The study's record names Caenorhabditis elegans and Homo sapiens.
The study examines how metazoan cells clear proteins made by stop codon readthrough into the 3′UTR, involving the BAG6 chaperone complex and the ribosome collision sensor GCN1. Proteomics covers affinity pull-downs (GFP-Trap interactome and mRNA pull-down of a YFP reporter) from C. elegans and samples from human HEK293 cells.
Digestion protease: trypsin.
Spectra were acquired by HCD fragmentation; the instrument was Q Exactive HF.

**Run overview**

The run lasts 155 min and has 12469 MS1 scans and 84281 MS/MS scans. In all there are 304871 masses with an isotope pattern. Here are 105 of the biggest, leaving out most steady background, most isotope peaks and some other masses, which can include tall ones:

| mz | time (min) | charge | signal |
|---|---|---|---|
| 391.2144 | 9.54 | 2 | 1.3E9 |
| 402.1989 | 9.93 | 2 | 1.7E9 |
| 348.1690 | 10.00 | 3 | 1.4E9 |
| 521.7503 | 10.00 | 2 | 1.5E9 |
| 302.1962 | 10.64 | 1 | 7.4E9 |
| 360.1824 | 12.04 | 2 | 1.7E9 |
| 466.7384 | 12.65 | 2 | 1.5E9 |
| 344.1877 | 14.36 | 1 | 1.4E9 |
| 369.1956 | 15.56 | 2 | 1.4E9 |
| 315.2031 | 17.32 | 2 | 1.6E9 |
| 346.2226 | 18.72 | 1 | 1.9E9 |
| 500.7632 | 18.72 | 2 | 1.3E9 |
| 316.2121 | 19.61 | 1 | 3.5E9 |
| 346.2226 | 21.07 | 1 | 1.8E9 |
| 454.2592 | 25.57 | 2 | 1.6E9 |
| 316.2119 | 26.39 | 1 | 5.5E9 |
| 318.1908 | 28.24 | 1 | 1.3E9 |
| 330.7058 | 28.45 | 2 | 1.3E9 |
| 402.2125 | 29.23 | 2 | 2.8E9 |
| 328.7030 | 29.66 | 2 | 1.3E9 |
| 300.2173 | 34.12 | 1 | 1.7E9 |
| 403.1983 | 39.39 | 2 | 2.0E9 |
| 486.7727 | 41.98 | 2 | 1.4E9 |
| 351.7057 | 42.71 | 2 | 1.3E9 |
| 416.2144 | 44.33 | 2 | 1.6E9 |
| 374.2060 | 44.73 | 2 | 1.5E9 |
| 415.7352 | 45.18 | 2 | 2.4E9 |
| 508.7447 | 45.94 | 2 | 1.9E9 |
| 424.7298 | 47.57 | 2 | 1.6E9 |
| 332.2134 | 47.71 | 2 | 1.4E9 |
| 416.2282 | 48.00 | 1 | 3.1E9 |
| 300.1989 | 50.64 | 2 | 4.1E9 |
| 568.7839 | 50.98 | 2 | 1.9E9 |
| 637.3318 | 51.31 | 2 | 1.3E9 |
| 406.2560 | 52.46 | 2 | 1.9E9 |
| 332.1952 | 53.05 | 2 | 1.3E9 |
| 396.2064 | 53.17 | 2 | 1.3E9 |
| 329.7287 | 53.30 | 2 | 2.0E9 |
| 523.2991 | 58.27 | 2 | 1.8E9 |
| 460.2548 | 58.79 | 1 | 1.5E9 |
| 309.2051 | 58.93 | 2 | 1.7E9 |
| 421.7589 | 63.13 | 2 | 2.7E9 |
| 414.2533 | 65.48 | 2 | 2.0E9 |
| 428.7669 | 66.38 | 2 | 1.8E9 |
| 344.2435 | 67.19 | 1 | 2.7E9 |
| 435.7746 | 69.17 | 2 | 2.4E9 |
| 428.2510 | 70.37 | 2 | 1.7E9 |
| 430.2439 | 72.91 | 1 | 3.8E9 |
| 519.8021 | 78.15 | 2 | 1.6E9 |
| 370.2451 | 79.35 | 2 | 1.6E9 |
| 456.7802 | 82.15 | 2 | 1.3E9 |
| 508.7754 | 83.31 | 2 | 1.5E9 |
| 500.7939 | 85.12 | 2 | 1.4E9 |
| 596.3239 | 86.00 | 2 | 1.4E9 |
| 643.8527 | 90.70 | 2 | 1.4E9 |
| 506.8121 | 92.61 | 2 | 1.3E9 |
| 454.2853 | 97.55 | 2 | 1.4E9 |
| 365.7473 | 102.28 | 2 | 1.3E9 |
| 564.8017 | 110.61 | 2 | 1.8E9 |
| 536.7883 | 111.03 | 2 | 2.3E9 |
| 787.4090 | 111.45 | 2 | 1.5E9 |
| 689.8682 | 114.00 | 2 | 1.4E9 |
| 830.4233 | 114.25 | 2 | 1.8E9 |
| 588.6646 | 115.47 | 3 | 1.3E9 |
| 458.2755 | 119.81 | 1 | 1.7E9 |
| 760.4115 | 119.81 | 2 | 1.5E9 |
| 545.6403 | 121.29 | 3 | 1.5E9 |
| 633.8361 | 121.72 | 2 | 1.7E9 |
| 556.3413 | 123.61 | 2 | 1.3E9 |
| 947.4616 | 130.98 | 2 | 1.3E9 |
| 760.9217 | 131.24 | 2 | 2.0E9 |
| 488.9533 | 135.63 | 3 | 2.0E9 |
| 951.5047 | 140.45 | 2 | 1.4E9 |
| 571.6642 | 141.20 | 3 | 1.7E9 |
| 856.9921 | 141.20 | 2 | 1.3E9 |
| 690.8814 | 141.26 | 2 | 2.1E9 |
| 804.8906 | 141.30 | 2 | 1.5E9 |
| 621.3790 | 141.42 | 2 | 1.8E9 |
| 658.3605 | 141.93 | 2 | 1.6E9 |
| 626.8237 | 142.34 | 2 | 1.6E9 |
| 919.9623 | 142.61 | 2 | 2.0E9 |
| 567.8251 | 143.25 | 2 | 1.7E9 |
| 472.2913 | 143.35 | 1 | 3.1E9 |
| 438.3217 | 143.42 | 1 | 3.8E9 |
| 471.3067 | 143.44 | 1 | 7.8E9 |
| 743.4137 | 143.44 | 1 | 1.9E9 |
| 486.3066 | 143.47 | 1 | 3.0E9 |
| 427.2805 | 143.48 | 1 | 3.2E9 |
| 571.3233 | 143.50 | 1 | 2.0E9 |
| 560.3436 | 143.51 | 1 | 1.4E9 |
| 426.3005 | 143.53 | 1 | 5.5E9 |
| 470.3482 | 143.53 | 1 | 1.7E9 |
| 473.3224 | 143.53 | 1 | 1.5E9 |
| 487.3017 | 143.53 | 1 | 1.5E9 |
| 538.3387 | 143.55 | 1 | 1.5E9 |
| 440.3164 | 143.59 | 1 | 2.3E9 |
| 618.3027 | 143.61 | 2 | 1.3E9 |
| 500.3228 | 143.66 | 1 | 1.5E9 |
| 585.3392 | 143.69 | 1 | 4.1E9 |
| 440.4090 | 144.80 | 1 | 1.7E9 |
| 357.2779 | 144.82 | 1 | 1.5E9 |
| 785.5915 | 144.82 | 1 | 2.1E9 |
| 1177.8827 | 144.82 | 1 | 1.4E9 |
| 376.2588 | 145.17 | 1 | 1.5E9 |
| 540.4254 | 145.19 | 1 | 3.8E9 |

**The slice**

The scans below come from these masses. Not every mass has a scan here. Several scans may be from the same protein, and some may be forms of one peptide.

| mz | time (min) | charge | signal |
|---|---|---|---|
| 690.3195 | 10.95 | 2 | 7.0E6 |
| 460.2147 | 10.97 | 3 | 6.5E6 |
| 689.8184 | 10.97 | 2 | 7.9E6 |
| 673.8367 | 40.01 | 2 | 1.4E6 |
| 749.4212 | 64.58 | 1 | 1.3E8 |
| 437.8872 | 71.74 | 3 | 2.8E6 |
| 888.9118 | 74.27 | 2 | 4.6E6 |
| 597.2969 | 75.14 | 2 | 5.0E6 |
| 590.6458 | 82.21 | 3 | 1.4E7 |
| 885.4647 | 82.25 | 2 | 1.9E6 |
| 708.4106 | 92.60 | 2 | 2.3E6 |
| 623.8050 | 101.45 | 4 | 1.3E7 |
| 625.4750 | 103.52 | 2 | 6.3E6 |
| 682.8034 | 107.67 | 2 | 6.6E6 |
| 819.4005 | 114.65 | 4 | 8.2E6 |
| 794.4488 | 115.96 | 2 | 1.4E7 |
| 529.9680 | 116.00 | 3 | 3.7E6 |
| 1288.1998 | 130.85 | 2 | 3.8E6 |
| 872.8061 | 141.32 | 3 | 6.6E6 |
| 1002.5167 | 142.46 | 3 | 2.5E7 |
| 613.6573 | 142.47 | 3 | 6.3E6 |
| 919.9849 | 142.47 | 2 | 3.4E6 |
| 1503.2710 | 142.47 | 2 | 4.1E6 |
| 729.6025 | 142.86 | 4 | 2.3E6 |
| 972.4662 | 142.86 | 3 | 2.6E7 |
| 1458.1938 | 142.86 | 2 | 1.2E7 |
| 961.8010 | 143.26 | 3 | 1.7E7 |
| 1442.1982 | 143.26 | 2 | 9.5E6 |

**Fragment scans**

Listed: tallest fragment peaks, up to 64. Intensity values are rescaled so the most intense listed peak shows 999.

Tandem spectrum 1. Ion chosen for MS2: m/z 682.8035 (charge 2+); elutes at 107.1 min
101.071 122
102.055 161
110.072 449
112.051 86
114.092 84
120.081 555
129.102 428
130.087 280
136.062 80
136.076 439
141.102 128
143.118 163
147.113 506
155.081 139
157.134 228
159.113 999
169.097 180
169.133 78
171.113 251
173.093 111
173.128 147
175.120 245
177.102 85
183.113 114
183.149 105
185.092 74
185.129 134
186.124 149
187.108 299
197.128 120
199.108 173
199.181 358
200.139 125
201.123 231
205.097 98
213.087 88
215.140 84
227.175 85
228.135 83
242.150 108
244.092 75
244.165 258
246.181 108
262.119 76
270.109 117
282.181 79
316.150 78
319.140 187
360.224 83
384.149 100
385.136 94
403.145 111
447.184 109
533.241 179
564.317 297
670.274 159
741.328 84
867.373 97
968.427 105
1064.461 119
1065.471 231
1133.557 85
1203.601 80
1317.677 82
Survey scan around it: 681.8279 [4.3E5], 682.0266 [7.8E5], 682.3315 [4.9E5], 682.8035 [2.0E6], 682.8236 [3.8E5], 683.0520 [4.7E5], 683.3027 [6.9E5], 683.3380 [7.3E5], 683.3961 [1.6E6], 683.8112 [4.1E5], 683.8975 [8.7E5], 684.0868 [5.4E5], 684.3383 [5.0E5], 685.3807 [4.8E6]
Matches: no confident match

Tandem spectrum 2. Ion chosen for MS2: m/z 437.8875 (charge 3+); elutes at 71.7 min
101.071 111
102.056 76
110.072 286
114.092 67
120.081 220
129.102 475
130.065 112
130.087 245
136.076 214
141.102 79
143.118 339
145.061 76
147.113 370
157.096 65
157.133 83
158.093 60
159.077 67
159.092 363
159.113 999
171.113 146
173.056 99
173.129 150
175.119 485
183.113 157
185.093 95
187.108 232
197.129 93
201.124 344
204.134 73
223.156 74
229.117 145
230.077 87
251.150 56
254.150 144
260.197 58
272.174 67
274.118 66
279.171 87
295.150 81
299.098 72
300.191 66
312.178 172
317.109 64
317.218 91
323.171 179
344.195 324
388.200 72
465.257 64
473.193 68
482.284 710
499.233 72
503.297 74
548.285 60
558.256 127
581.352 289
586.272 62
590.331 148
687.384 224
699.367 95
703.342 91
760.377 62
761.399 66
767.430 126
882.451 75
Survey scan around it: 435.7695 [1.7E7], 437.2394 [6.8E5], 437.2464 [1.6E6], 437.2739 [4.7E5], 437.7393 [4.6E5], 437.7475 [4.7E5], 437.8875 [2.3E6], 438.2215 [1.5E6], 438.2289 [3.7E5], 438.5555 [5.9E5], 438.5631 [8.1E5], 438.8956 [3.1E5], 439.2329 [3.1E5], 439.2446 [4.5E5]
Matches: {"IDGGSDWVGIHR": "99%"}
From: Xylosyltransferase sqv-6 (sqv-6, Q965Q8)
Ions assigned:
- H immonium, 110.07
- y1-NH3, 158.09
- W immonium, 159.09
- y1, 175.12
- a2, 201.12
- b2, 229.12
- int(DGG), 230.08
- y2-NH3, 295.15
- y2, 312.18
- int(DGGS), 317.11
- y4-NH3, 465.26
- y4, 482.28
- y5, 581.35
- y6, 767.43
- y7, 882.45

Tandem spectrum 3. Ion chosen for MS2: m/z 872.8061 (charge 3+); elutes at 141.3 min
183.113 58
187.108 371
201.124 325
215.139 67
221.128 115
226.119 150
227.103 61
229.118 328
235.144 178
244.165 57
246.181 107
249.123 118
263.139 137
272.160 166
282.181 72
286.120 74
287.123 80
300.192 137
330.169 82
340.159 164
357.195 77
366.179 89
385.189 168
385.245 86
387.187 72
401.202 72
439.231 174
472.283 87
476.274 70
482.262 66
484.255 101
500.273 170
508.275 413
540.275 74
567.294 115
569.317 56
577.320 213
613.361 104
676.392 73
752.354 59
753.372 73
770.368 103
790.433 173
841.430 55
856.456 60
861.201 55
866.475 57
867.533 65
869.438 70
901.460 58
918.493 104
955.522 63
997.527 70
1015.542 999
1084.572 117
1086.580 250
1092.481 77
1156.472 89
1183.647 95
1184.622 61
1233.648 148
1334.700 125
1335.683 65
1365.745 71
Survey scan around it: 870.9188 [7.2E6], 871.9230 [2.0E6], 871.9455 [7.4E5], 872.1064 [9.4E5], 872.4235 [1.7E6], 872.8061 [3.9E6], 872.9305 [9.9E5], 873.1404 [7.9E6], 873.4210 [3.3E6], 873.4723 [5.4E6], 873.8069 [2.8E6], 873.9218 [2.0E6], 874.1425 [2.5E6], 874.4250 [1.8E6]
Matches: {"VETGIIK[+58.0055]PGMVVTFAPQNVTTEVK": "70%", "anything else": "30%"}
From: Elongation factor 1-alpha (eef-1A.1, P53013), if the peptide is right
Ions assigned:
- a2, 201.12
- int(TF-CO), 221.13
- int(PQ), 226.12
- b2, 229.12
- y2, 246.18
- int(TF), 249.12
- int(TGI), 272.16
- int(IK[+58.0055]), 300.19
- b3, 330.17
- int(PGMV), 385.19
- int(TGII), 385.25
- b4, 387.19
- int(ETGI), 401.20
- int(PQNV), 439.23
- y4, 476.27
- b5-H2O, 482.26
- b5, 500.27
- y9^2, 508.28
- int(PQNVT), 540.28
- y5, 577.32
- b6, 613.36
- y6, 676.39
- y7, 790.43
- y8-NH3, 901.46
- y8, 918.49
- y9-H2O, 997.53
- y9, 1015.54
- b10, 1084.57
- y10, 1086.58
- b11, 1183.65
- y11, 1233.65
- y12, 1334.70
- b13-H2O, 1365.75

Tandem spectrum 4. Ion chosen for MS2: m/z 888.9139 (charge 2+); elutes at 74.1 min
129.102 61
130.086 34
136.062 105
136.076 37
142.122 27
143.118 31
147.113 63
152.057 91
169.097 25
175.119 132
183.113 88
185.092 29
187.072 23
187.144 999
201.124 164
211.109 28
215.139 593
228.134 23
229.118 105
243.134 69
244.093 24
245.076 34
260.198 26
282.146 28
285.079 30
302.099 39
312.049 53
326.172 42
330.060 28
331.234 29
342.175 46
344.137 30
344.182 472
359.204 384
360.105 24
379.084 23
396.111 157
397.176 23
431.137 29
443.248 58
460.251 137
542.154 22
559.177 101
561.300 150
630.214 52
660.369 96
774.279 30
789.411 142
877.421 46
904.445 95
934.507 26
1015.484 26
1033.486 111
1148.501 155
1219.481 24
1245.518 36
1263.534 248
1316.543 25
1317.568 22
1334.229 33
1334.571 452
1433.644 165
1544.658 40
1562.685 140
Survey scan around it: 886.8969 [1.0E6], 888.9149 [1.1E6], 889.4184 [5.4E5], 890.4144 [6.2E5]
Matches: {"TIEVADDEDEVTTPSR": "99%"}
From: Uncharacterized protein (CELE_T09B4.5, O02155)
Ions assigned:
- y1, 175.12
- int(VT-H2O), 183.11
- int(PS), 185.09
- int(AD), 187.07
- a2, 187.14
- int(VT), 201.12
- int(EV-H2O), 211.11
- b2, 215.14
- int(EV), 229.12
- int(IE), 243.13
- int(DE), 245.08
- int(ADD), 302.10
- b3-H2O, 326.17
- y3-NH3, 342.18
- b3, 344.18
- y3, 359.20
- int(DDE), 360.11
- b4, 443.25
- y4, 460.25
- y5, 561.30
- y6, 660.37
- y7, 789.41
- y8, 904.45
- y9, 1033.49
- y10, 1148.50
- y11-H2O, 1245.52
- y11, 1263.53
- b12, 1317.57
- y12, 1334.57
- y13, 1433.64
- y14-H2O, 1544.66
- y14, 1562.69

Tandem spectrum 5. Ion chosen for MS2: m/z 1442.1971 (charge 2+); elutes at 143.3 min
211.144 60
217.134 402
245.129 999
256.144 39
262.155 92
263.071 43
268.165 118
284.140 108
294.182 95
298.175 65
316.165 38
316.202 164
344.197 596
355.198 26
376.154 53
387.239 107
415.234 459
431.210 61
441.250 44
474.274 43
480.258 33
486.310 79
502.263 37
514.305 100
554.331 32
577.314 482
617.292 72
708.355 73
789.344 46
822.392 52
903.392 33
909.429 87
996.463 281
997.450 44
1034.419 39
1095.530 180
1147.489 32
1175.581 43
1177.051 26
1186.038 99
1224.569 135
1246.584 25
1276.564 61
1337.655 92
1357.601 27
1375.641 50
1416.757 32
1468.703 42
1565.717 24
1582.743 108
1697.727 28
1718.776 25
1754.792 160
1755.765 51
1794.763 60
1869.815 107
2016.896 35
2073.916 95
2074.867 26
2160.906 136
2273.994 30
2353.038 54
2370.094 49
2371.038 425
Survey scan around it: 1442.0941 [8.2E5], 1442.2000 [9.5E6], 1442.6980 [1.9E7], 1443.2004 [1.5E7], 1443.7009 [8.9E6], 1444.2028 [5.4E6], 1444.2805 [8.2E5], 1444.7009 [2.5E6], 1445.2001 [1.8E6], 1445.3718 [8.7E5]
Matches: {"AVPFVPISGFNGDNMLEVSSNMPWFK": "99%"}
From: Elongation factor 1-alpha (eef-1A.1, P53013)
Ions assigned:
- b3, 268.17
- y2, 294.18
- int(PIS), 298.18
- int(VPF), 344.20
- int(PISG), 355.20
- a4, 387.24
- b4, 415.23
- int(PWF), 431.21
- int(PFVP), 441.25
- y3, 480.26
- a5, 486.31
- int(PISGF), 502.26
- b5, 514.31
- int(PFVPI), 554.33
- y4, 577.31
- y5, 708.36
- y6, 822.39
- y7, 909.43
- y8, 996.46
- y9, 1095.53
- y10, 1224.57
- y11, 1337.66
- y12, 1468.70
- y13-NH3, 1565.72
- y13, 1582.74
- y15, 1754.79
- y21, 2370.09

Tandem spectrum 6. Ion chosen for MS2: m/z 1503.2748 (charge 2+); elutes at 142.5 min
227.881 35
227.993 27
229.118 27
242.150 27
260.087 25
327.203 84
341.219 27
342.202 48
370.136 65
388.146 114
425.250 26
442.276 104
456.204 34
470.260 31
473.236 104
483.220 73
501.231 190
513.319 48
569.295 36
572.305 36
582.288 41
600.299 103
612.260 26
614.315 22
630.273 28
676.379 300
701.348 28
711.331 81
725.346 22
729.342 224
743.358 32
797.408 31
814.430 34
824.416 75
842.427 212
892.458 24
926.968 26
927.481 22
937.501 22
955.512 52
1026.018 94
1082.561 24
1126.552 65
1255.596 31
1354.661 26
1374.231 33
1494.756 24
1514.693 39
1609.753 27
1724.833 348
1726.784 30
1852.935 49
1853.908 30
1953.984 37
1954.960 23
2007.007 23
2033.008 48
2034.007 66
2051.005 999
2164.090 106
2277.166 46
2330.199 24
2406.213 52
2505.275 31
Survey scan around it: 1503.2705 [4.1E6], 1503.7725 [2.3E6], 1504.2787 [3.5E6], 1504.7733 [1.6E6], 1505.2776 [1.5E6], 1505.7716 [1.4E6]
Matches: {"SGDAGIVELIPTKPLC[+57.0215]VESFTDYAPLGR": "99%"}
From: Elongation factor 1-alpha (eef-1A.1, P53013)
Ions assigned:
- int(VE), 229.12
- int(AGI), 242.15
- b3, 260.09
- int(PTK), 327.20
- int(AGIV), 341.22
- int(IVE), 342.20
- b5-H2O, 370.14
- b5, 388.15
- y4-NH3, 425.25
- y4, 442.28
- a6, 473.24
- b6-H2O, 483.22
- b6, 501.23
- y5, 513.32
- a7, 572.31
- b7-H2O, 582.29
- b7, 600.30
- y6, 676.38
- a8, 701.35
- b8-H2O, 711.33
- b8, 729.34
- a9, 814.43
- b9-H2O, 824.42
- b9, 842.43
- y8, 892.46
- y16^2, 926.97
- b10-H2O, 937.50
- b10, 955.51
- y18^2, 1026.02
- y19^2, 1082.56
- y10, 1126.55
- y11, 1255.60
- y12, 1354.66
- precursor-NH3^2, 1494.76
- y13, 1514.69
- y14-H2O, 1609.75
- y15, 1724.83
- y16, 1852.94
- y17, 1953.98
- y18-H2O, 2033.01
- y18-NH3, 2034.01
- y18, 2051.01
- y19, 2164.09
- y20, 2277.17
- y21, 2406.21
- y22, 2505.28

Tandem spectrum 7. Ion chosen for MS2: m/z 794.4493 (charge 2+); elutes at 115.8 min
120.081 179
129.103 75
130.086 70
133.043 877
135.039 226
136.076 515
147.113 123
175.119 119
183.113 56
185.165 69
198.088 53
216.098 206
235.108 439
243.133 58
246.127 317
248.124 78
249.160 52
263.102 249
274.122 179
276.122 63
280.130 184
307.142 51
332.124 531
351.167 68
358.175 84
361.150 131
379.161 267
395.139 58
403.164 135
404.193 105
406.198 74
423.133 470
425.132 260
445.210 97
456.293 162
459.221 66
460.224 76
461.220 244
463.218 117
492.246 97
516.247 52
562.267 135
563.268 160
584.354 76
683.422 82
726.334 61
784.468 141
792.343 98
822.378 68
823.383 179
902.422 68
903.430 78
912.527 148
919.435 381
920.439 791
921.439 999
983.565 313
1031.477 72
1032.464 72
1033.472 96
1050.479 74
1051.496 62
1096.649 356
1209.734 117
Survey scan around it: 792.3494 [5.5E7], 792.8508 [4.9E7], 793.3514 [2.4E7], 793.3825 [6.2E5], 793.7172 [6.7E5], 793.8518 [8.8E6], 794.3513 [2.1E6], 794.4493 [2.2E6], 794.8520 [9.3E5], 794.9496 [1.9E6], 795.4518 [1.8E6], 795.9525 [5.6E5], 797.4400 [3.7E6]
Matches: {"NTYIIAQTVQPLAR": "99%"}
From: Single-stranded DNA-binding protein, mitochondrial (mtss-1, P34496)
Ions assigned:
- Y immonium, 136.08
- y1, 175.12
- b2-H2O, 198.09
- b2, 216.10
- a3, 351.17
- b3-H2O, 361.15
- b3, 379.16
- y4, 456.29
- b4, 492.25
- y5, 584.35
- y6, 683.42
- y7, 784.47
- y8, 912.53
- y9, 983.57
- y10, 1096.65
- y11, 1209.73

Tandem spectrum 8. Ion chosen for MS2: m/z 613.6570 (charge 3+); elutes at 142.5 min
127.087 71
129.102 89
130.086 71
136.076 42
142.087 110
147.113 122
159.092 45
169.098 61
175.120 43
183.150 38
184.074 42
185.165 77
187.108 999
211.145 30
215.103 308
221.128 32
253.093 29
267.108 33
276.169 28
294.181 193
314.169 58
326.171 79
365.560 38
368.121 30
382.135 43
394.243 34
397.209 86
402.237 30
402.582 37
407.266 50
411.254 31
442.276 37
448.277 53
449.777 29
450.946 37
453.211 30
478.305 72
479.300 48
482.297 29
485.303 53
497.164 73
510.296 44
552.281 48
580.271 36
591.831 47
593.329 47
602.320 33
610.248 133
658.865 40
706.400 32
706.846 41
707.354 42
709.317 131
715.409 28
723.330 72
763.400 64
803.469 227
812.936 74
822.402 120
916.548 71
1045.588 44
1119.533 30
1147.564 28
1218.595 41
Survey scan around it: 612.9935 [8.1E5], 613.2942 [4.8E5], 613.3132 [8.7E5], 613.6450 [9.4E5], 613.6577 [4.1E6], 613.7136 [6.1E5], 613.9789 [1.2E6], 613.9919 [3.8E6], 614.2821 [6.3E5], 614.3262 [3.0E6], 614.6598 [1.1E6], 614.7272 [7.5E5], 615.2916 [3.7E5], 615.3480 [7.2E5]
Matches: {"DVVIDDHEIPLDALFK": "99%"}
From: Sodium/potassium-transporting ATPase subunit alpha (catp-4, G5EFV6)
Ions assigned:
- y1-H2O, 129.10
- y1-NH3, 130.09
- y1, 147.11
- int(IP-CO), 183.15
- a2, 187.11
- int(IP), 211.15
- b2, 215.10
- int(DH), 253.09
- int(HE), 267.11
- y2-H2O, 276.17
- y2, 294.18
- b3, 314.17
- int(PLD), 326.17
- int(DDH), 368.12
- int(DHE), 382.14
- int(PLDA), 397.21
- y7^2, 402.24
- y3, 407.27
- y8-H2O^2, 449.78
- y4, 478.31
- int(DDHE), 497.16
- int(PLDAL), 510.30
- y10^2, 591.83
- y5, 593.33
- y13^2, 763.40
- y7, 803.47
- y14^2, 812.94
- y8, 916.55
- y9, 1045.59

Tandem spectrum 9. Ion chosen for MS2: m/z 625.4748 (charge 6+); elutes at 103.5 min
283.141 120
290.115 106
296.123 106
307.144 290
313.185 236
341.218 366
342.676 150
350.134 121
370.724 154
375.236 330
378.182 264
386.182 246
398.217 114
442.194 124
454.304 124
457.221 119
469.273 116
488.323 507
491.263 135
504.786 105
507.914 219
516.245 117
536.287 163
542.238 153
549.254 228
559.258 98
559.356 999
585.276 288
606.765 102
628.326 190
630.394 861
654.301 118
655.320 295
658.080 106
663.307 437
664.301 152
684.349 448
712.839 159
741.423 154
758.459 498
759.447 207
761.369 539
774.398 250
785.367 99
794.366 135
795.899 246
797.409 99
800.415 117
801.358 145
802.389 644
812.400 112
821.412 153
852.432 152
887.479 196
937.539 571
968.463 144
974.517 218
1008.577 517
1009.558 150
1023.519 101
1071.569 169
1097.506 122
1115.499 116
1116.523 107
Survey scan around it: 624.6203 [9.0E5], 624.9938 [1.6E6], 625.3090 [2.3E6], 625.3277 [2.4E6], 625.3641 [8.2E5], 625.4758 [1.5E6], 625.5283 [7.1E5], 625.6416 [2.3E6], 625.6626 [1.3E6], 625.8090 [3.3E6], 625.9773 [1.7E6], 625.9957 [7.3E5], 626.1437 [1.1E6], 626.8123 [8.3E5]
Matches: {"TFHAQVIIM[+15.9949]NHPGQISNGYTPVLDC[+57.0215]HTAHIAC[+57.0215]K isolated at M+1": "50%", "TFHAQVIIMNHP[+15.9949]GQISNGYTPVLDC[+57.0215]HTAHIAC[+57.0215]K isolated at M+1": "45%"}
Too few site-determining ions to place the modification firmly.
From: Elongation factor 1-alpha (eef-1A.1, P53013)
Ions assigned (first sequence):
- int(PGQ), 283.14
- y2-NH3, 290.12
- y2, 307.14
- int(QVI), 341.22
- b6^2, 342.68
- y3, 378.18
- b3, 386.18
- int(QVII), 454.30
- b4, 457.22
- y4, 491.26
- y13^3, 507.91
- y9^2, 549.25
- b5, 585.28
- y10^2, 606.77
- y5, 628.33
- y11-H2O^2, 654.30
- y11^2, 663.31
- b6, 684.35
- y12^2, 712.84
- y13^2, 761.37
- b14^2, 795.90
- y7, 800.42
- b15^2, 852.43
- y9, 1097.51

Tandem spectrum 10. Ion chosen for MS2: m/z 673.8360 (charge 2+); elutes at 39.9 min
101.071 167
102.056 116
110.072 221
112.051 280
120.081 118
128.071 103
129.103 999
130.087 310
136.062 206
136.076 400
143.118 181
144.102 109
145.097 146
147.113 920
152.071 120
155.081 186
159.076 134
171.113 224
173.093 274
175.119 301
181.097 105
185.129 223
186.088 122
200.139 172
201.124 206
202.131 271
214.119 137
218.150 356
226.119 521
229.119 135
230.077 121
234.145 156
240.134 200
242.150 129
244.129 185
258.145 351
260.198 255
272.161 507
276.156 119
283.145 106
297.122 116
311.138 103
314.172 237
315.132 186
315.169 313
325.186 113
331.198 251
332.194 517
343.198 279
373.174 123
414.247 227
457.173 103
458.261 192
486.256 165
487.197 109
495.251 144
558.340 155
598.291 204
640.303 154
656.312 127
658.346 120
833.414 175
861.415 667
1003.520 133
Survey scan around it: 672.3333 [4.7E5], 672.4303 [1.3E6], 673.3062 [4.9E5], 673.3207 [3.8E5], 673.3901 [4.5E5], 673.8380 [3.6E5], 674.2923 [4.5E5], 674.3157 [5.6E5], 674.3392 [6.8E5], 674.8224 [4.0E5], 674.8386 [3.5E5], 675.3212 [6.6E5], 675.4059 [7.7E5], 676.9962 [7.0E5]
Matches: {"KEDIPGC[+57.0215]ATVEK": "70%", "anything else": "30%"}
From: ADP-ribosylation factor-like protein 6-interacting protein 4 (CELE_F54H12.7, Q3HKD2), if the peptide is right
Ions assigned:
- E immonium, 102.06
- y1-H2O, 129.10
- y1-NH3, 130.09
- y1, 147.11
- b2-H2O, 240.13
- b2, 258.15
- int(ATV), 272.16
- y2, 276.16
- b3, 373.17
- y4-H2O, 458.26
- b4, 486.26
- int(PGC[+57.0215]AT), 487.20
- y8, 861.42

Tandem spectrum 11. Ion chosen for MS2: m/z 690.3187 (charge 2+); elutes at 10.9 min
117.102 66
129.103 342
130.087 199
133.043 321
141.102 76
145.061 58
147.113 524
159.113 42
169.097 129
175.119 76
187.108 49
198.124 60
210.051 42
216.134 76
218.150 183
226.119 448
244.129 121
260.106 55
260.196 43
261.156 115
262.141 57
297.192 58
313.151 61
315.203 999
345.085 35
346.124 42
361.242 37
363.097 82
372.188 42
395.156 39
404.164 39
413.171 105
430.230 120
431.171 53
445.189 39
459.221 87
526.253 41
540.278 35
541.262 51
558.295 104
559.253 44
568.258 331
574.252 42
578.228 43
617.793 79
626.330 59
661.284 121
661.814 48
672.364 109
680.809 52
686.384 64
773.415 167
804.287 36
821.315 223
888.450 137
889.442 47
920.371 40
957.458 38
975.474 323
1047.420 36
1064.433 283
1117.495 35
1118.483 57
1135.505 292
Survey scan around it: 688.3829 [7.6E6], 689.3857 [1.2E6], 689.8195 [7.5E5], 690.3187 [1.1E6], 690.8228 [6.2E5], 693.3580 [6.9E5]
Matches: {"GSVC[+57.0215]SDSKQDPAK isolated at M+1": "99%"}
From: Elongation factor 1-alpha (eef-1A.1, P53013)
Ions assigned:
- y1-H2O, 129.10
- y1-NH3, 130.09
- C(cam) immonium, 133.04
- int(PA-CO), 141.10
- b2, 145.06
- y1, 147.11
- int(SV-CO), 159.11
- int(PA), 169.10
- int(SV), 187.11
- a3, 216.13
- y2, 218.15
- b3-H2O, 226.12
- b3, 244.13
- int(VC[+57.0215]), 260.11
- y3-H2O, 297.19
- y3, 315.20
- int(C[+57.0215]SD-H2O), 345.09
- int(C[+57.0215]SD), 363.10
- int(KQD), 372.19
- b4, 404.16
- y4, 430.23
- int(DSKQ), 459.22
- y5-H2O, 540.28
- y5-NH3, 541.26
- y10-H2O^2, 559.25
- y10^2, 568.26
- y11^2, 617.79
- precursor-H2O^2, 680.81
- y6, 686.38
- y7, 773.42
- y8, 888.45
- y9-H2O, 957.46
- y9, 975.47
- b10, 1064.43
- y10-H2O, 1117.50
- y10-NH3, 1118.48
- y10, 1135.51

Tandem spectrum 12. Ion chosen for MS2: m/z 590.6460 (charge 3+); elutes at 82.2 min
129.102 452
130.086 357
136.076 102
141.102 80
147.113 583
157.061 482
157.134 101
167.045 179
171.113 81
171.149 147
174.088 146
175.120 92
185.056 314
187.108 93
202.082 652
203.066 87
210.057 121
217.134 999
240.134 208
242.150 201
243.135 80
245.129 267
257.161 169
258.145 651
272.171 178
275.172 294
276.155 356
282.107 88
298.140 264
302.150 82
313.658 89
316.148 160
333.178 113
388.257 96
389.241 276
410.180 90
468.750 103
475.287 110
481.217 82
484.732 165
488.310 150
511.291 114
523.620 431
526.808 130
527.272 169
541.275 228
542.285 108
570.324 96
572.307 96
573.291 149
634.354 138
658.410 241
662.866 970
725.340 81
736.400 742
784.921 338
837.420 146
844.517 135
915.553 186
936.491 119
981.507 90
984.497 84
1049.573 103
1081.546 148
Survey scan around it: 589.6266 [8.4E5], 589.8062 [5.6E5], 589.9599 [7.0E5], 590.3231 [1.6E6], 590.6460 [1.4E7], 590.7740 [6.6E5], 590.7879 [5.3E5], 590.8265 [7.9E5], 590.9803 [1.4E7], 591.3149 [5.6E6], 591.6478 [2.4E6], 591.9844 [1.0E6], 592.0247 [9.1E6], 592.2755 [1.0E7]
Matches: {"SNPFGGASHAK[+58.0055]GIVLEK": "75%", "anything else": "25%"}
From: Small ribosomal subunit protein uS12 (rps-23, Q19877), if the peptide is right
Ions assigned:
- y1-H2O, 129.10
- y1-NH3, 130.09
- y1, 147.11
- int(GI), 171.11
- a2, 174.09
- b2-NH3, 185.06
- b2, 202.08
- int(PF-CO), 217.13
- int(LE), 243.14
- int(PF), 245.13
- y2-H2O, 258.15
- y2, 276.16
- b3-NH3, 282.11
- int(PFG), 302.15
- y3, 389.24
- y4, 488.31
- y15^3, 523.62
- y9^2, 526.81
- y10^2, 570.32
- y12^2, 634.35
- y6, 658.41
- y13^2, 662.87
- y14^2, 736.40
- y15^2, 784.92
- y7, 844.52
- y8, 915.55

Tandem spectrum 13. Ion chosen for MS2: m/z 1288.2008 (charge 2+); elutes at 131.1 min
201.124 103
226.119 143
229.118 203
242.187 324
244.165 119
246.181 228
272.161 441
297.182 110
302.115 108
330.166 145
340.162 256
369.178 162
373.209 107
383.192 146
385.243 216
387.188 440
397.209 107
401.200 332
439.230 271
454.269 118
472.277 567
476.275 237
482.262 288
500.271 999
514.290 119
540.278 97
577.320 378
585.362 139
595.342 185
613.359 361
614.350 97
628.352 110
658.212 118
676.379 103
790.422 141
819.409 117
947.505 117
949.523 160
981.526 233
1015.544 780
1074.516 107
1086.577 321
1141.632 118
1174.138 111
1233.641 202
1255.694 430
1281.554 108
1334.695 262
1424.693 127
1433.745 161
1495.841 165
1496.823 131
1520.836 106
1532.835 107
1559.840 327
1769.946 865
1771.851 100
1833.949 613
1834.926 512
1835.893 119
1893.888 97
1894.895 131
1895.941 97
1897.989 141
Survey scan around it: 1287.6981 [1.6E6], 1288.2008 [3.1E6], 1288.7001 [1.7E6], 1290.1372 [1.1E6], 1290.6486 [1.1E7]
Matches: {"VETGIIKP[+15.9949]GMVVTFAPQNVTTEVK isolated at M+1": "55%", "VETGIIKPGM[+15.9949]VVTFAPQNVTTEVK isolated at M+1": "45%"}
Too few site-determining ions to place the modification firmly.
From: Elongation factor 1-alpha (eef-1A.1, P53013)
Ions assigned (first sequence):
- a2, 201.12
- int(PQ), 226.12
- b2, 229.12
- int(IK), 242.19
- y2, 246.18
- int(TGI), 272.16
- int(P[+15.9949]GM), 302.12
- b3, 330.17
- int(PQN), 340.16
- b4-H2O, 369.18
- int(TGII), 385.24
- b4, 387.19
- int(ETGI), 401.20
- int(PQNV), 439.23
- a5, 472.28
- y4, 476.28
- b5-H2O, 482.26
- b5, 500.27
- int(PQNVT), 540.28
- y5, 577.32
- a6, 585.36
- b6-H2O, 595.34
- b6, 613.36
- y6, 676.38
- y7, 790.42
- y18^2, 981.53
- y9, 1015.54
- y10, 1086.58
- b11, 1141.63
- y11, 1233.64
- y12, 1334.70
- y13, 1433.75
- y14, 1532.84
- b15, 1559.84
- y17, 1833.95

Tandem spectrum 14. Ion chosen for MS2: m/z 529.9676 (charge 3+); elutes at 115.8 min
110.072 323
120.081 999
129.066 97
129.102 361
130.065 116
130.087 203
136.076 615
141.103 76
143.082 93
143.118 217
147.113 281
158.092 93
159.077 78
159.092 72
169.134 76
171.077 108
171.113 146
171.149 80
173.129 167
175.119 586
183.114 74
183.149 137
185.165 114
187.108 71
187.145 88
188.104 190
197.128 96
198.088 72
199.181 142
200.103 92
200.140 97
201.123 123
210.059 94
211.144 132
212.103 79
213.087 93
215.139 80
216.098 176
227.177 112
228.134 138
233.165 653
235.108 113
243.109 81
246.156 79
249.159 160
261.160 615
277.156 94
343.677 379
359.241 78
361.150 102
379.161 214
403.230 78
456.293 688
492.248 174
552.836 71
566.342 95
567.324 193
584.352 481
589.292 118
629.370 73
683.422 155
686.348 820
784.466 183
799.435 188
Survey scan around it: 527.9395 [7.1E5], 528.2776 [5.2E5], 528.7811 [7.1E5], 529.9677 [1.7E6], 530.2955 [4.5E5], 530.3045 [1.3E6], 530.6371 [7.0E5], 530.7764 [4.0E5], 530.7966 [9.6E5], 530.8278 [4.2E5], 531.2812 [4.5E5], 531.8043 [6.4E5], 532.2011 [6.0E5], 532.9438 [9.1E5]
Same neutral mass as scan 7, in a different charge state and at about the same time. Shared peaks include scan 7's b2, b3, b4, y1, y4, y5, y6 and y7.
Matches: {"NTYIIAQTVQPLAR": "99%"}
From: Single-stranded DNA-binding protein, mitochondrial (mtss-1, P34496)
Ions assigned:
- Y immonium, 136.08
- y1-NH3, 158.09
- y1, 175.12
- a2, 188.10
- b2-H2O, 198.09
- b2, 216.10
- y2, 246.16
- y3, 359.24
- b3-H2O, 361.15
- b3, 379.16
- y4, 456.29
- b4, 492.25
- y5-NH3, 567.32
- y5, 584.35
- y6, 683.42
- y7, 784.47

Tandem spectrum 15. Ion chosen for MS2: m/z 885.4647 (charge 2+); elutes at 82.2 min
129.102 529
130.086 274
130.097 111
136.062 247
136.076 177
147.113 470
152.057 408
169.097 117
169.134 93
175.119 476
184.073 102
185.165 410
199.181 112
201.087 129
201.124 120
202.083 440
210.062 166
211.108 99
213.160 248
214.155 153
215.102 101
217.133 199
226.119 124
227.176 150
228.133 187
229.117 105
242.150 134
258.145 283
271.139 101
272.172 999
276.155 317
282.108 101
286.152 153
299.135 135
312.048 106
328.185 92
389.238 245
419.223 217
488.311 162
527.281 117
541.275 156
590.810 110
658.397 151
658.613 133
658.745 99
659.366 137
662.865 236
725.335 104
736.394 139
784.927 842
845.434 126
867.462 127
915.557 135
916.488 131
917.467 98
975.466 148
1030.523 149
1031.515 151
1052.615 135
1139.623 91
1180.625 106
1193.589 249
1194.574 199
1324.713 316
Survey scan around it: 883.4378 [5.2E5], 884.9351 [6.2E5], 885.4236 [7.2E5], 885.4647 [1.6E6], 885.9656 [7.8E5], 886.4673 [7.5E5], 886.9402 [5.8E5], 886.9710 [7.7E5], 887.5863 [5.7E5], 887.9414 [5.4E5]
Matches: {"SNPFGGASHAK[+58.0055]GIVLEK": "70%", "anything else": "30%"}
From: Small ribosomal subunit protein uS12 (rps-23, Q19877), if the peptide is right
Ions assigned:
- y1-H2O, 129.10
- y1-NH3, 130.09
- y1, 147.11
- b2-H2O, 184.07
- b2, 202.08
- y2-H2O, 258.15
- a3, 271.14
- y2, 276.16
- b3-NH3, 282.11
- b3, 299.14
- y3, 389.24
- y4, 488.31
- y13^2, 662.87
- y14^2, 736.39
- y15^2, 784.93
- y8, 915.56
- y9, 1052.62
- y10, 1139.62
- y13, 1324.71

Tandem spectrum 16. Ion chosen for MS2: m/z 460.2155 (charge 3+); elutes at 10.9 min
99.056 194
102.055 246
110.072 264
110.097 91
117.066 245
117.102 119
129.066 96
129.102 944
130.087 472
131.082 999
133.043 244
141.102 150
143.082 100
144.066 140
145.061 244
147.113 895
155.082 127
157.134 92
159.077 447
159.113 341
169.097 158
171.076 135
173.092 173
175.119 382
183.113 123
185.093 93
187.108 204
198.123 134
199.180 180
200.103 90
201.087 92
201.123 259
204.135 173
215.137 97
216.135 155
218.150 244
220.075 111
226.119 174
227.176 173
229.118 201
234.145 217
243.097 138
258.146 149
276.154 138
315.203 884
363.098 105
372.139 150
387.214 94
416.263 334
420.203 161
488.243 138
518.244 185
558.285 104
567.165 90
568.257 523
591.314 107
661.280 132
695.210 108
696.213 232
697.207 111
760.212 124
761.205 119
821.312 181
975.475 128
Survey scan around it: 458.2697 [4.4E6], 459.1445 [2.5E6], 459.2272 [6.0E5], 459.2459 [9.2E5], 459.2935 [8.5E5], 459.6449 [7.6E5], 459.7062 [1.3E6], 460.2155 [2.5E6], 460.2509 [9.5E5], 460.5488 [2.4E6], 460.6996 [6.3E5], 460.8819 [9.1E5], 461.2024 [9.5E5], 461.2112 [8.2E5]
Matches: {"GSVC[+57.0215]SDSKQDPAK": "99%"}
From: Elongation factor 1-alpha (eef-1A.1, P53013)
Ions assigned:
- a2, 117.07
- y1-H2O, 129.10
- y1-NH3, 130.09
- C(cam) immonium, 133.04
- b2, 145.06
- y1, 147.11
- y2-NH3, 201.12
- a3, 216.14
- y2, 218.15
- b3-H2O, 226.12
- y3, 315.20
- int(C[+57.0215]SD), 363.10
- y7^2, 387.21
- y9^2, 488.24
- y5, 558.29
- y10^2, 568.26
- y9, 975.48

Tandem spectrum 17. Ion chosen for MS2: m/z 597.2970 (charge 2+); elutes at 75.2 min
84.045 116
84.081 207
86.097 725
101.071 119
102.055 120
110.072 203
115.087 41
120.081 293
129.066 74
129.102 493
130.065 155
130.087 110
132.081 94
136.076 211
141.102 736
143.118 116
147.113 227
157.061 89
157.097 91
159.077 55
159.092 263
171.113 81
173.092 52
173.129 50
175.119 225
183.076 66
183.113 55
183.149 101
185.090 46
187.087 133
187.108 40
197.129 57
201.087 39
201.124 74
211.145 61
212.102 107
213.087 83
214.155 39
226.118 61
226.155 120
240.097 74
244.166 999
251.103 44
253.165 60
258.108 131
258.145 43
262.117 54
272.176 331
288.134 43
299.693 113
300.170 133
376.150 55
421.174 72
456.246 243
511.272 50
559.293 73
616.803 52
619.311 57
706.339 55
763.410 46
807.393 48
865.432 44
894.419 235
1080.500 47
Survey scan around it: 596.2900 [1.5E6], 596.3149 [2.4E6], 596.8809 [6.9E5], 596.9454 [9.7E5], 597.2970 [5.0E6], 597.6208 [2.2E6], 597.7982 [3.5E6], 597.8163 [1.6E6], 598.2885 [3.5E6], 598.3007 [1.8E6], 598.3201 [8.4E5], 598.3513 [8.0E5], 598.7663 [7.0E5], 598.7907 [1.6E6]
Matches: {"IWSTSYPDPK": "99%"}
From: Xylosyltransferase sqv-6 (sqv-6, Q965Q8)
Ions assigned:
- K-NH3 immonium, 84.08
- L/I immonium, 86.10
- y1-H2O, 129.10
- y1-NH3, 130.09
- Y immonium, 136.08
- y1, 147.11
- W immonium, 159.09
- int(PD-CO), 185.09
- int(PD), 213.09
- y2-H2O, 226.16
- y2, 244.17
- int(SY), 251.10
- a2, 272.18
- b2, 300.17
- int(YPD), 376.15
- y4, 456.25
- y5, 619.31
- y6, 706.34
- y7, 807.39
- y8, 894.42
- y9, 1080.50

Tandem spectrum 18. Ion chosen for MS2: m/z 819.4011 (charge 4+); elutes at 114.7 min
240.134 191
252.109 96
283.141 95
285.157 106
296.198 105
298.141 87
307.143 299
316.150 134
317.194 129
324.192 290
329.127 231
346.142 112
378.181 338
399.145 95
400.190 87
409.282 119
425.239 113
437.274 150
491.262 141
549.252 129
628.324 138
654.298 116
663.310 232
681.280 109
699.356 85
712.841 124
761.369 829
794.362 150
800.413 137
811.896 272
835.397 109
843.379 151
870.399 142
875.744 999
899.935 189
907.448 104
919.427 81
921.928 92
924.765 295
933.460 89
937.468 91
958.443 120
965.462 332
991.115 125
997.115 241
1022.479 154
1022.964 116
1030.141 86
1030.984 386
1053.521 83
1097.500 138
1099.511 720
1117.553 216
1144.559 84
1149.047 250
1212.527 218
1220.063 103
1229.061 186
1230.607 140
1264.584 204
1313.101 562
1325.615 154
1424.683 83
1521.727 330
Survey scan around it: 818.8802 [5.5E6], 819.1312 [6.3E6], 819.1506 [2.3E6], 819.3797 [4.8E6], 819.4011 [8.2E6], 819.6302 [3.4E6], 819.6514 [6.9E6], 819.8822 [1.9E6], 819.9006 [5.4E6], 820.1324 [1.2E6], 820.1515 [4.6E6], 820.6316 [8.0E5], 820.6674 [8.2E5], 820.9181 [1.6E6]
Matches: {"QVIIMNHPGQISNGYTPVLDC[+57.0215]HTAHIAC[+57.0215]K": "90%"}
From: Elongation factor 1-alpha (eef-1A.1, P53013)
Ions assigned:
- int(PGQ), 283.14
- y2, 307.14
- b3-NH3, 324.19
- y3, 378.18
- int(C[+57.0215]HT), 399.15
- int(PVLD), 425.24
- b4-NH3, 437.27
- y4, 491.26
- y9^2, 549.25
- y5, 628.32
- y11-H2O^2, 654.30
- y11^2, 663.31
- y6, 699.36
- y12^2, 712.84
- y13^2, 761.37
- y7, 800.41
- y14^2, 811.90
- y16^2, 921.93
- y8, 937.47
- y18^2, 1022.48
- y9, 1097.50
- y10, 1212.53
- y22^2, 1220.06
- y11, 1325.62
- y12, 1424.68
- y13, 1521.73

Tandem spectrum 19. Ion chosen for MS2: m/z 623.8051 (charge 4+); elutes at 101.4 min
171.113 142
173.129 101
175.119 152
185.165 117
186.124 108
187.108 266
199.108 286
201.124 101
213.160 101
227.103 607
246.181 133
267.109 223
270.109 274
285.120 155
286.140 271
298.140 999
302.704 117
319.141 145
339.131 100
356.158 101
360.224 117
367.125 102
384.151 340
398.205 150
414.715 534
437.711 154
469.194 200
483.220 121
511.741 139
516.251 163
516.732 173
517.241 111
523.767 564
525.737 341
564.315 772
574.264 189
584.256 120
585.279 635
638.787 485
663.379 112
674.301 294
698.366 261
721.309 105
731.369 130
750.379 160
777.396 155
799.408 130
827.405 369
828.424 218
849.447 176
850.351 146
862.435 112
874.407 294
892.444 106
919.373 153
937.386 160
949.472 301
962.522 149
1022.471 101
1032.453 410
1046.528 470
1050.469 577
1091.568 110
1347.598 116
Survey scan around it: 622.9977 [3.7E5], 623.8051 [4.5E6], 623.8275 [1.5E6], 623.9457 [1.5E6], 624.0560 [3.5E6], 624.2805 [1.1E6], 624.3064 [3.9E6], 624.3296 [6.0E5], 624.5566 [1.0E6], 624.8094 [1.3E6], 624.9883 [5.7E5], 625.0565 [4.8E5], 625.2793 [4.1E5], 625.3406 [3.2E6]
Matches: {"SVEMHHESLPEAVPGDNVGFNVK": "99%"}
From: Elongation factor 1-alpha (eef-1A.1, P53013)
Ions assigned:
- int(AV), 171.11
- int(SL-CO), 173.13
- b2, 187.11
- int(PE-CO), 199.11
- int(SL), 201.12
- int(PE), 227.10
- y2, 246.18
- int(HE), 267.11
- int(PGD), 270.11
- b3-H2O, 298.14
- int(GFN), 319.14
- y3, 360.22
- int(PGDN), 384.15
- b8^2, 469.19
- int(PGDNV), 483.22
- b9-H2O^2, 516.73
- y10^2, 523.77
- b9^2, 525.74
- y5, 564.32
- b10^2, 574.26
- b5, 584.26
- b11^2, 638.79
- y6, 663.38
- b12^2, 674.30
- b6, 721.31
- b7, 850.35
- y8, 892.44
- b8-H2O, 919.37
- b8, 937.39
- y9, 949.47
- a9, 1022.47
- b9-H2O, 1032.45
- y10, 1046.53
- b9, 1050.47
- b12, 1347.60

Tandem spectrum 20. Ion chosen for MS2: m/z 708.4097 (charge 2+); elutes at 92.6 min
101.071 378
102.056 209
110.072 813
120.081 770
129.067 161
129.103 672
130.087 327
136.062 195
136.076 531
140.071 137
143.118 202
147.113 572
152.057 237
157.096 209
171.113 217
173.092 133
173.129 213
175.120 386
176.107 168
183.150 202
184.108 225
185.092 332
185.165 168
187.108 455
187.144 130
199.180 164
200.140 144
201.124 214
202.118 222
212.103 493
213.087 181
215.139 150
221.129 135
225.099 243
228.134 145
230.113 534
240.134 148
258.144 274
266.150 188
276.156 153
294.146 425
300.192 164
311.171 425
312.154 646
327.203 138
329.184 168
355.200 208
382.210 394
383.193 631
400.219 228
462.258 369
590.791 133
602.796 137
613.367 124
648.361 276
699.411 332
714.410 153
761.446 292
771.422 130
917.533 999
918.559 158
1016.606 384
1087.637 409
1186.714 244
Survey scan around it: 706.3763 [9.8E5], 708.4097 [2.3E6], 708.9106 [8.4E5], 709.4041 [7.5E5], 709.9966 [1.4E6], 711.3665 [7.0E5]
Matches: {"QTVAVGVIK[+58.0055]SVEK": "75%", "anything else": "25%"}
From: Elongation factor 1-alpha (eef-1A.1, P53013), if the peptide is right
Ions assigned:
- a1, 101.07
- E immonium, 102.06
- y1-H2O, 129.10
- y1-NH3, 130.09
- int(VA-CO), 143.12
- y1, 147.11
- int(VG), 157.10
- int(VA), 171.11
- int(TV-CO), 173.13
- int(SV), 187.11
- int(TV), 201.12
- a2, 202.12
- b2-H2O, 212.10
- b2-NH3, 213.09
- int(AVG), 228.13
- b2, 230.11
- y2-H2O, 258.14
- y2, 276.16
- int(IK[+58.0055]), 300.19
- b3-H2O, 311.17
- b3-NH3, 312.15
- int(VAVG), 327.20
- b3, 329.18
- b4-H2O, 382.21
- b4-NH3, 383.19
- b4, 400.22
- y4, 462.26
- y5, 648.36
- precursor-H2O^2, 699.41
- y6, 761.45
- y8, 917.53
- y9, 1016.61
- y10, 1087.64
- y11, 1186.71

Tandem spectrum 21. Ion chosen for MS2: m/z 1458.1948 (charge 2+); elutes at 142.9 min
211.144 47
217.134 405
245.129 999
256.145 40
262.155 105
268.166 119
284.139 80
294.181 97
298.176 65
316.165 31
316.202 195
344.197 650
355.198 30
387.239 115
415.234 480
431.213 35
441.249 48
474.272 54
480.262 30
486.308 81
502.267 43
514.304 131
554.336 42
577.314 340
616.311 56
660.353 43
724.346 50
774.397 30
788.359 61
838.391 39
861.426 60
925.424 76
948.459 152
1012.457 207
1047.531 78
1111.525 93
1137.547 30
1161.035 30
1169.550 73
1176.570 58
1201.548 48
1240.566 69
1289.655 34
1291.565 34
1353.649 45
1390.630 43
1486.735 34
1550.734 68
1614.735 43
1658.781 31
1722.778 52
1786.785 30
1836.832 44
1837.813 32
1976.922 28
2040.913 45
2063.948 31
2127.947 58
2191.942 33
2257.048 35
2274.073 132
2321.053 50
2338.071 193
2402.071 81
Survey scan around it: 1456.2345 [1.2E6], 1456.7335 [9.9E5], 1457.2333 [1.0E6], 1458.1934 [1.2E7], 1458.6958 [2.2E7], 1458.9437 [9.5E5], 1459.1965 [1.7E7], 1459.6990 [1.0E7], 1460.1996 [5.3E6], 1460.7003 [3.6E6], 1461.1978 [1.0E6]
Relative to scan 5, the neutral mass is about 32.00 Da heavier. Shared peaks include scan 5's b3, b4, b5, y2, y3 and y4. Moved by the same mass: that scan's y13 to 1614.74, y15 to 1786.79, y21 to 2402.07.
Matches: {"AVPFVPISGFNGDNM[+15.9949]LEVSSNM[+15.9949]PWFK": "99%"}
From: Elongation factor 1-alpha (eef-1A.1, P53013)
Ions assigned:
- b3, 268.17
- y2, 294.18
- int(PIS), 298.18
- int(VPF), 344.20
- int(PISG), 355.20
- a4, 387.24
- b4, 415.23
- int(PFVP), 441.25
- y3, 480.26
- a5, 486.31
- int(PISGF), 502.27
- b5, 514.30
- int(PFVPI), 554.34
- y4, 577.31
- int(PISGFN), 616.31
- y5-CH4SO, 660.35
- y5, 724.35
- y6-CH4SO, 774.40
- y6, 838.39
- y7-CH4SO, 861.43
- y7, 925.42
- y8-CH4SO, 948.46
- y8, 1012.46
- y9-CH4SO, 1047.53
- y9, 1111.53
- y21-CH4SO^2, 1169.55
- y10-CH4SO, 1176.57
- y21^2, 1201.55
- y10, 1240.57
- y11-CH4SO, 1289.66
- y11, 1353.65
- y13-CH4SO, 1550.73
- y13, 1614.74
- b16-NH3, 1658.78
- y15-CH4SO, 1722.78
- y15, 1786.79
- y16-CH4SO, 1836.83
- y18-CH4SO, 2040.91
- y19-CH4SO, 2127.95
- y19, 2191.94
- b22-H2O, 2321.05
- y21-CH4SO, 2338.07
- y21, 2402.07

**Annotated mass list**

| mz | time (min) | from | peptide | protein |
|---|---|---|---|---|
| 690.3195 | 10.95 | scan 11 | GSVC[+57.0215]SDSKQDPAK isolated at M+1 | eef-1A.1 |
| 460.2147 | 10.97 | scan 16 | GSVC[+57.0215]SDSKQDPAK | eef-1A.1 |
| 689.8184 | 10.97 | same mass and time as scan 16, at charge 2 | GSVC[+57.0215]SDSKQDPAK | eef-1A.1 |
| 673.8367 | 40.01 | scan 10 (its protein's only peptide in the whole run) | KEDIPGC[+57.0215]ATVEK (uncertain) | ADP-ribosylation factor-like protein 6-interacting protein 4 (Q3HKD2), if the peptide is right (rests on one peptide) |
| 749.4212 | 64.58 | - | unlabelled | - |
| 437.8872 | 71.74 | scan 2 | IDGGSDWVGIHR | sqv-6 |
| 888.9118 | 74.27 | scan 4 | TIEVADDEDEVTTPSR | Uncharacterized protein (O02155) |
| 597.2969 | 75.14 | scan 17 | IWSTSYPDPK | sqv-6 |
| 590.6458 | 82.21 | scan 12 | SNPFGGASHAK[+58.0055]GIVLEK (uncertain) | rps-23, if the peptide is right |
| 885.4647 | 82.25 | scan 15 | SNPFGGASHAK[+58.0055]GIVLEK (uncertain) | rps-23, if the peptide is right |
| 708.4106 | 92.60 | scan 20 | QTVAVGVIK[+58.0055]SVEK (uncertain) | eef-1A.1, if the peptide is right |
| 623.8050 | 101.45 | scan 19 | SVEMHHESLPEAVPGDNVGFNVK | eef-1A.1 |
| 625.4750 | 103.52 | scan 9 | TFHAQVIIM[+15.9949]NHPGQISNGYTPVLDC[+57.0215]HTAHIAC[+57.0215]K isolated at M+1 (site uncertain) | eef-1A.1 |
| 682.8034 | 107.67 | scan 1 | unlabelled | - |
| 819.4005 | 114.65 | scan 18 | QVIIMNHPGQISNGYTPVLDC[+57.0215]HTAHIAC[+57.0215]K | eef-1A.1 |
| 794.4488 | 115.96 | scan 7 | NTYIIAQTVQPLAR | mtss-1 |
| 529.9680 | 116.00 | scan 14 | NTYIIAQTVQPLAR | mtss-1 |
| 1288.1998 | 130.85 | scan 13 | VETGIIKP[+15.9949]GMVVTFAPQNVTTEVK isolated at M+1 (site uncertain) | eef-1A.1 |
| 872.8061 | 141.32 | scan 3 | VETGIIK[+58.0055]PGMVVTFAPQNVTTEVK (uncertain) | eef-1A.1, if the peptide is right |
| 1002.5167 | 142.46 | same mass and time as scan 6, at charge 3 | SGDAGIVELIPTKPLC[+57.0215]VESFTDYAPLGR | eef-1A.1 |
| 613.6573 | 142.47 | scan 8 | DVVIDDHEIPLDALFK | catp-4 |
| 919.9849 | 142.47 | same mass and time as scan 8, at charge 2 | DVVIDDHEIPLDALFK | catp-4 |
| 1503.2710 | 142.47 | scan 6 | SGDAGIVELIPTKPLC[+57.0215]VESFTDYAPLGR | eef-1A.1 |
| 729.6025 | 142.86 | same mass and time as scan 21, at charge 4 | AVPFVPISGFNGDNM[+15.9949]LEVSSNM[+15.9949]PWFK | eef-1A.1 |
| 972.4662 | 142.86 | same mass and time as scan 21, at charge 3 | AVPFVPISGFNGDNM[+15.9949]LEVSSNM[+15.9949]PWFK | eef-1A.1 |
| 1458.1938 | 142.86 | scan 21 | AVPFVPISGFNGDNM[+15.9949]LEVSSNM[+15.9949]PWFK | eef-1A.1 |
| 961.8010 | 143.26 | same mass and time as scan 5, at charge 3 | AVPFVPISGFNGDNMLEVSSNMPWFK | eef-1A.1 |
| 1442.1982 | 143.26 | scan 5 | AVPFVPISGFNGDNMLEVSSNMPWFK | eef-1A.1 |

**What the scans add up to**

- Scans 2 and 17: 2 peptides of Xylosyltransferase sqv-6 (sqv-6, Q965Q8). These scans cover residues 393-404 and 782-791 of its 806 residues.
- Scans 5, 6, 9, 11, 13, 16, 18, 19 and 21: 7 peptides of Elongation factor 1-alpha (eef-1A.1, P53013). These scans cover residues 187-212, 267-313, 323-335, 339-371 and 396-423 of its 463 residues. Scans 3 and 20 may belong here too.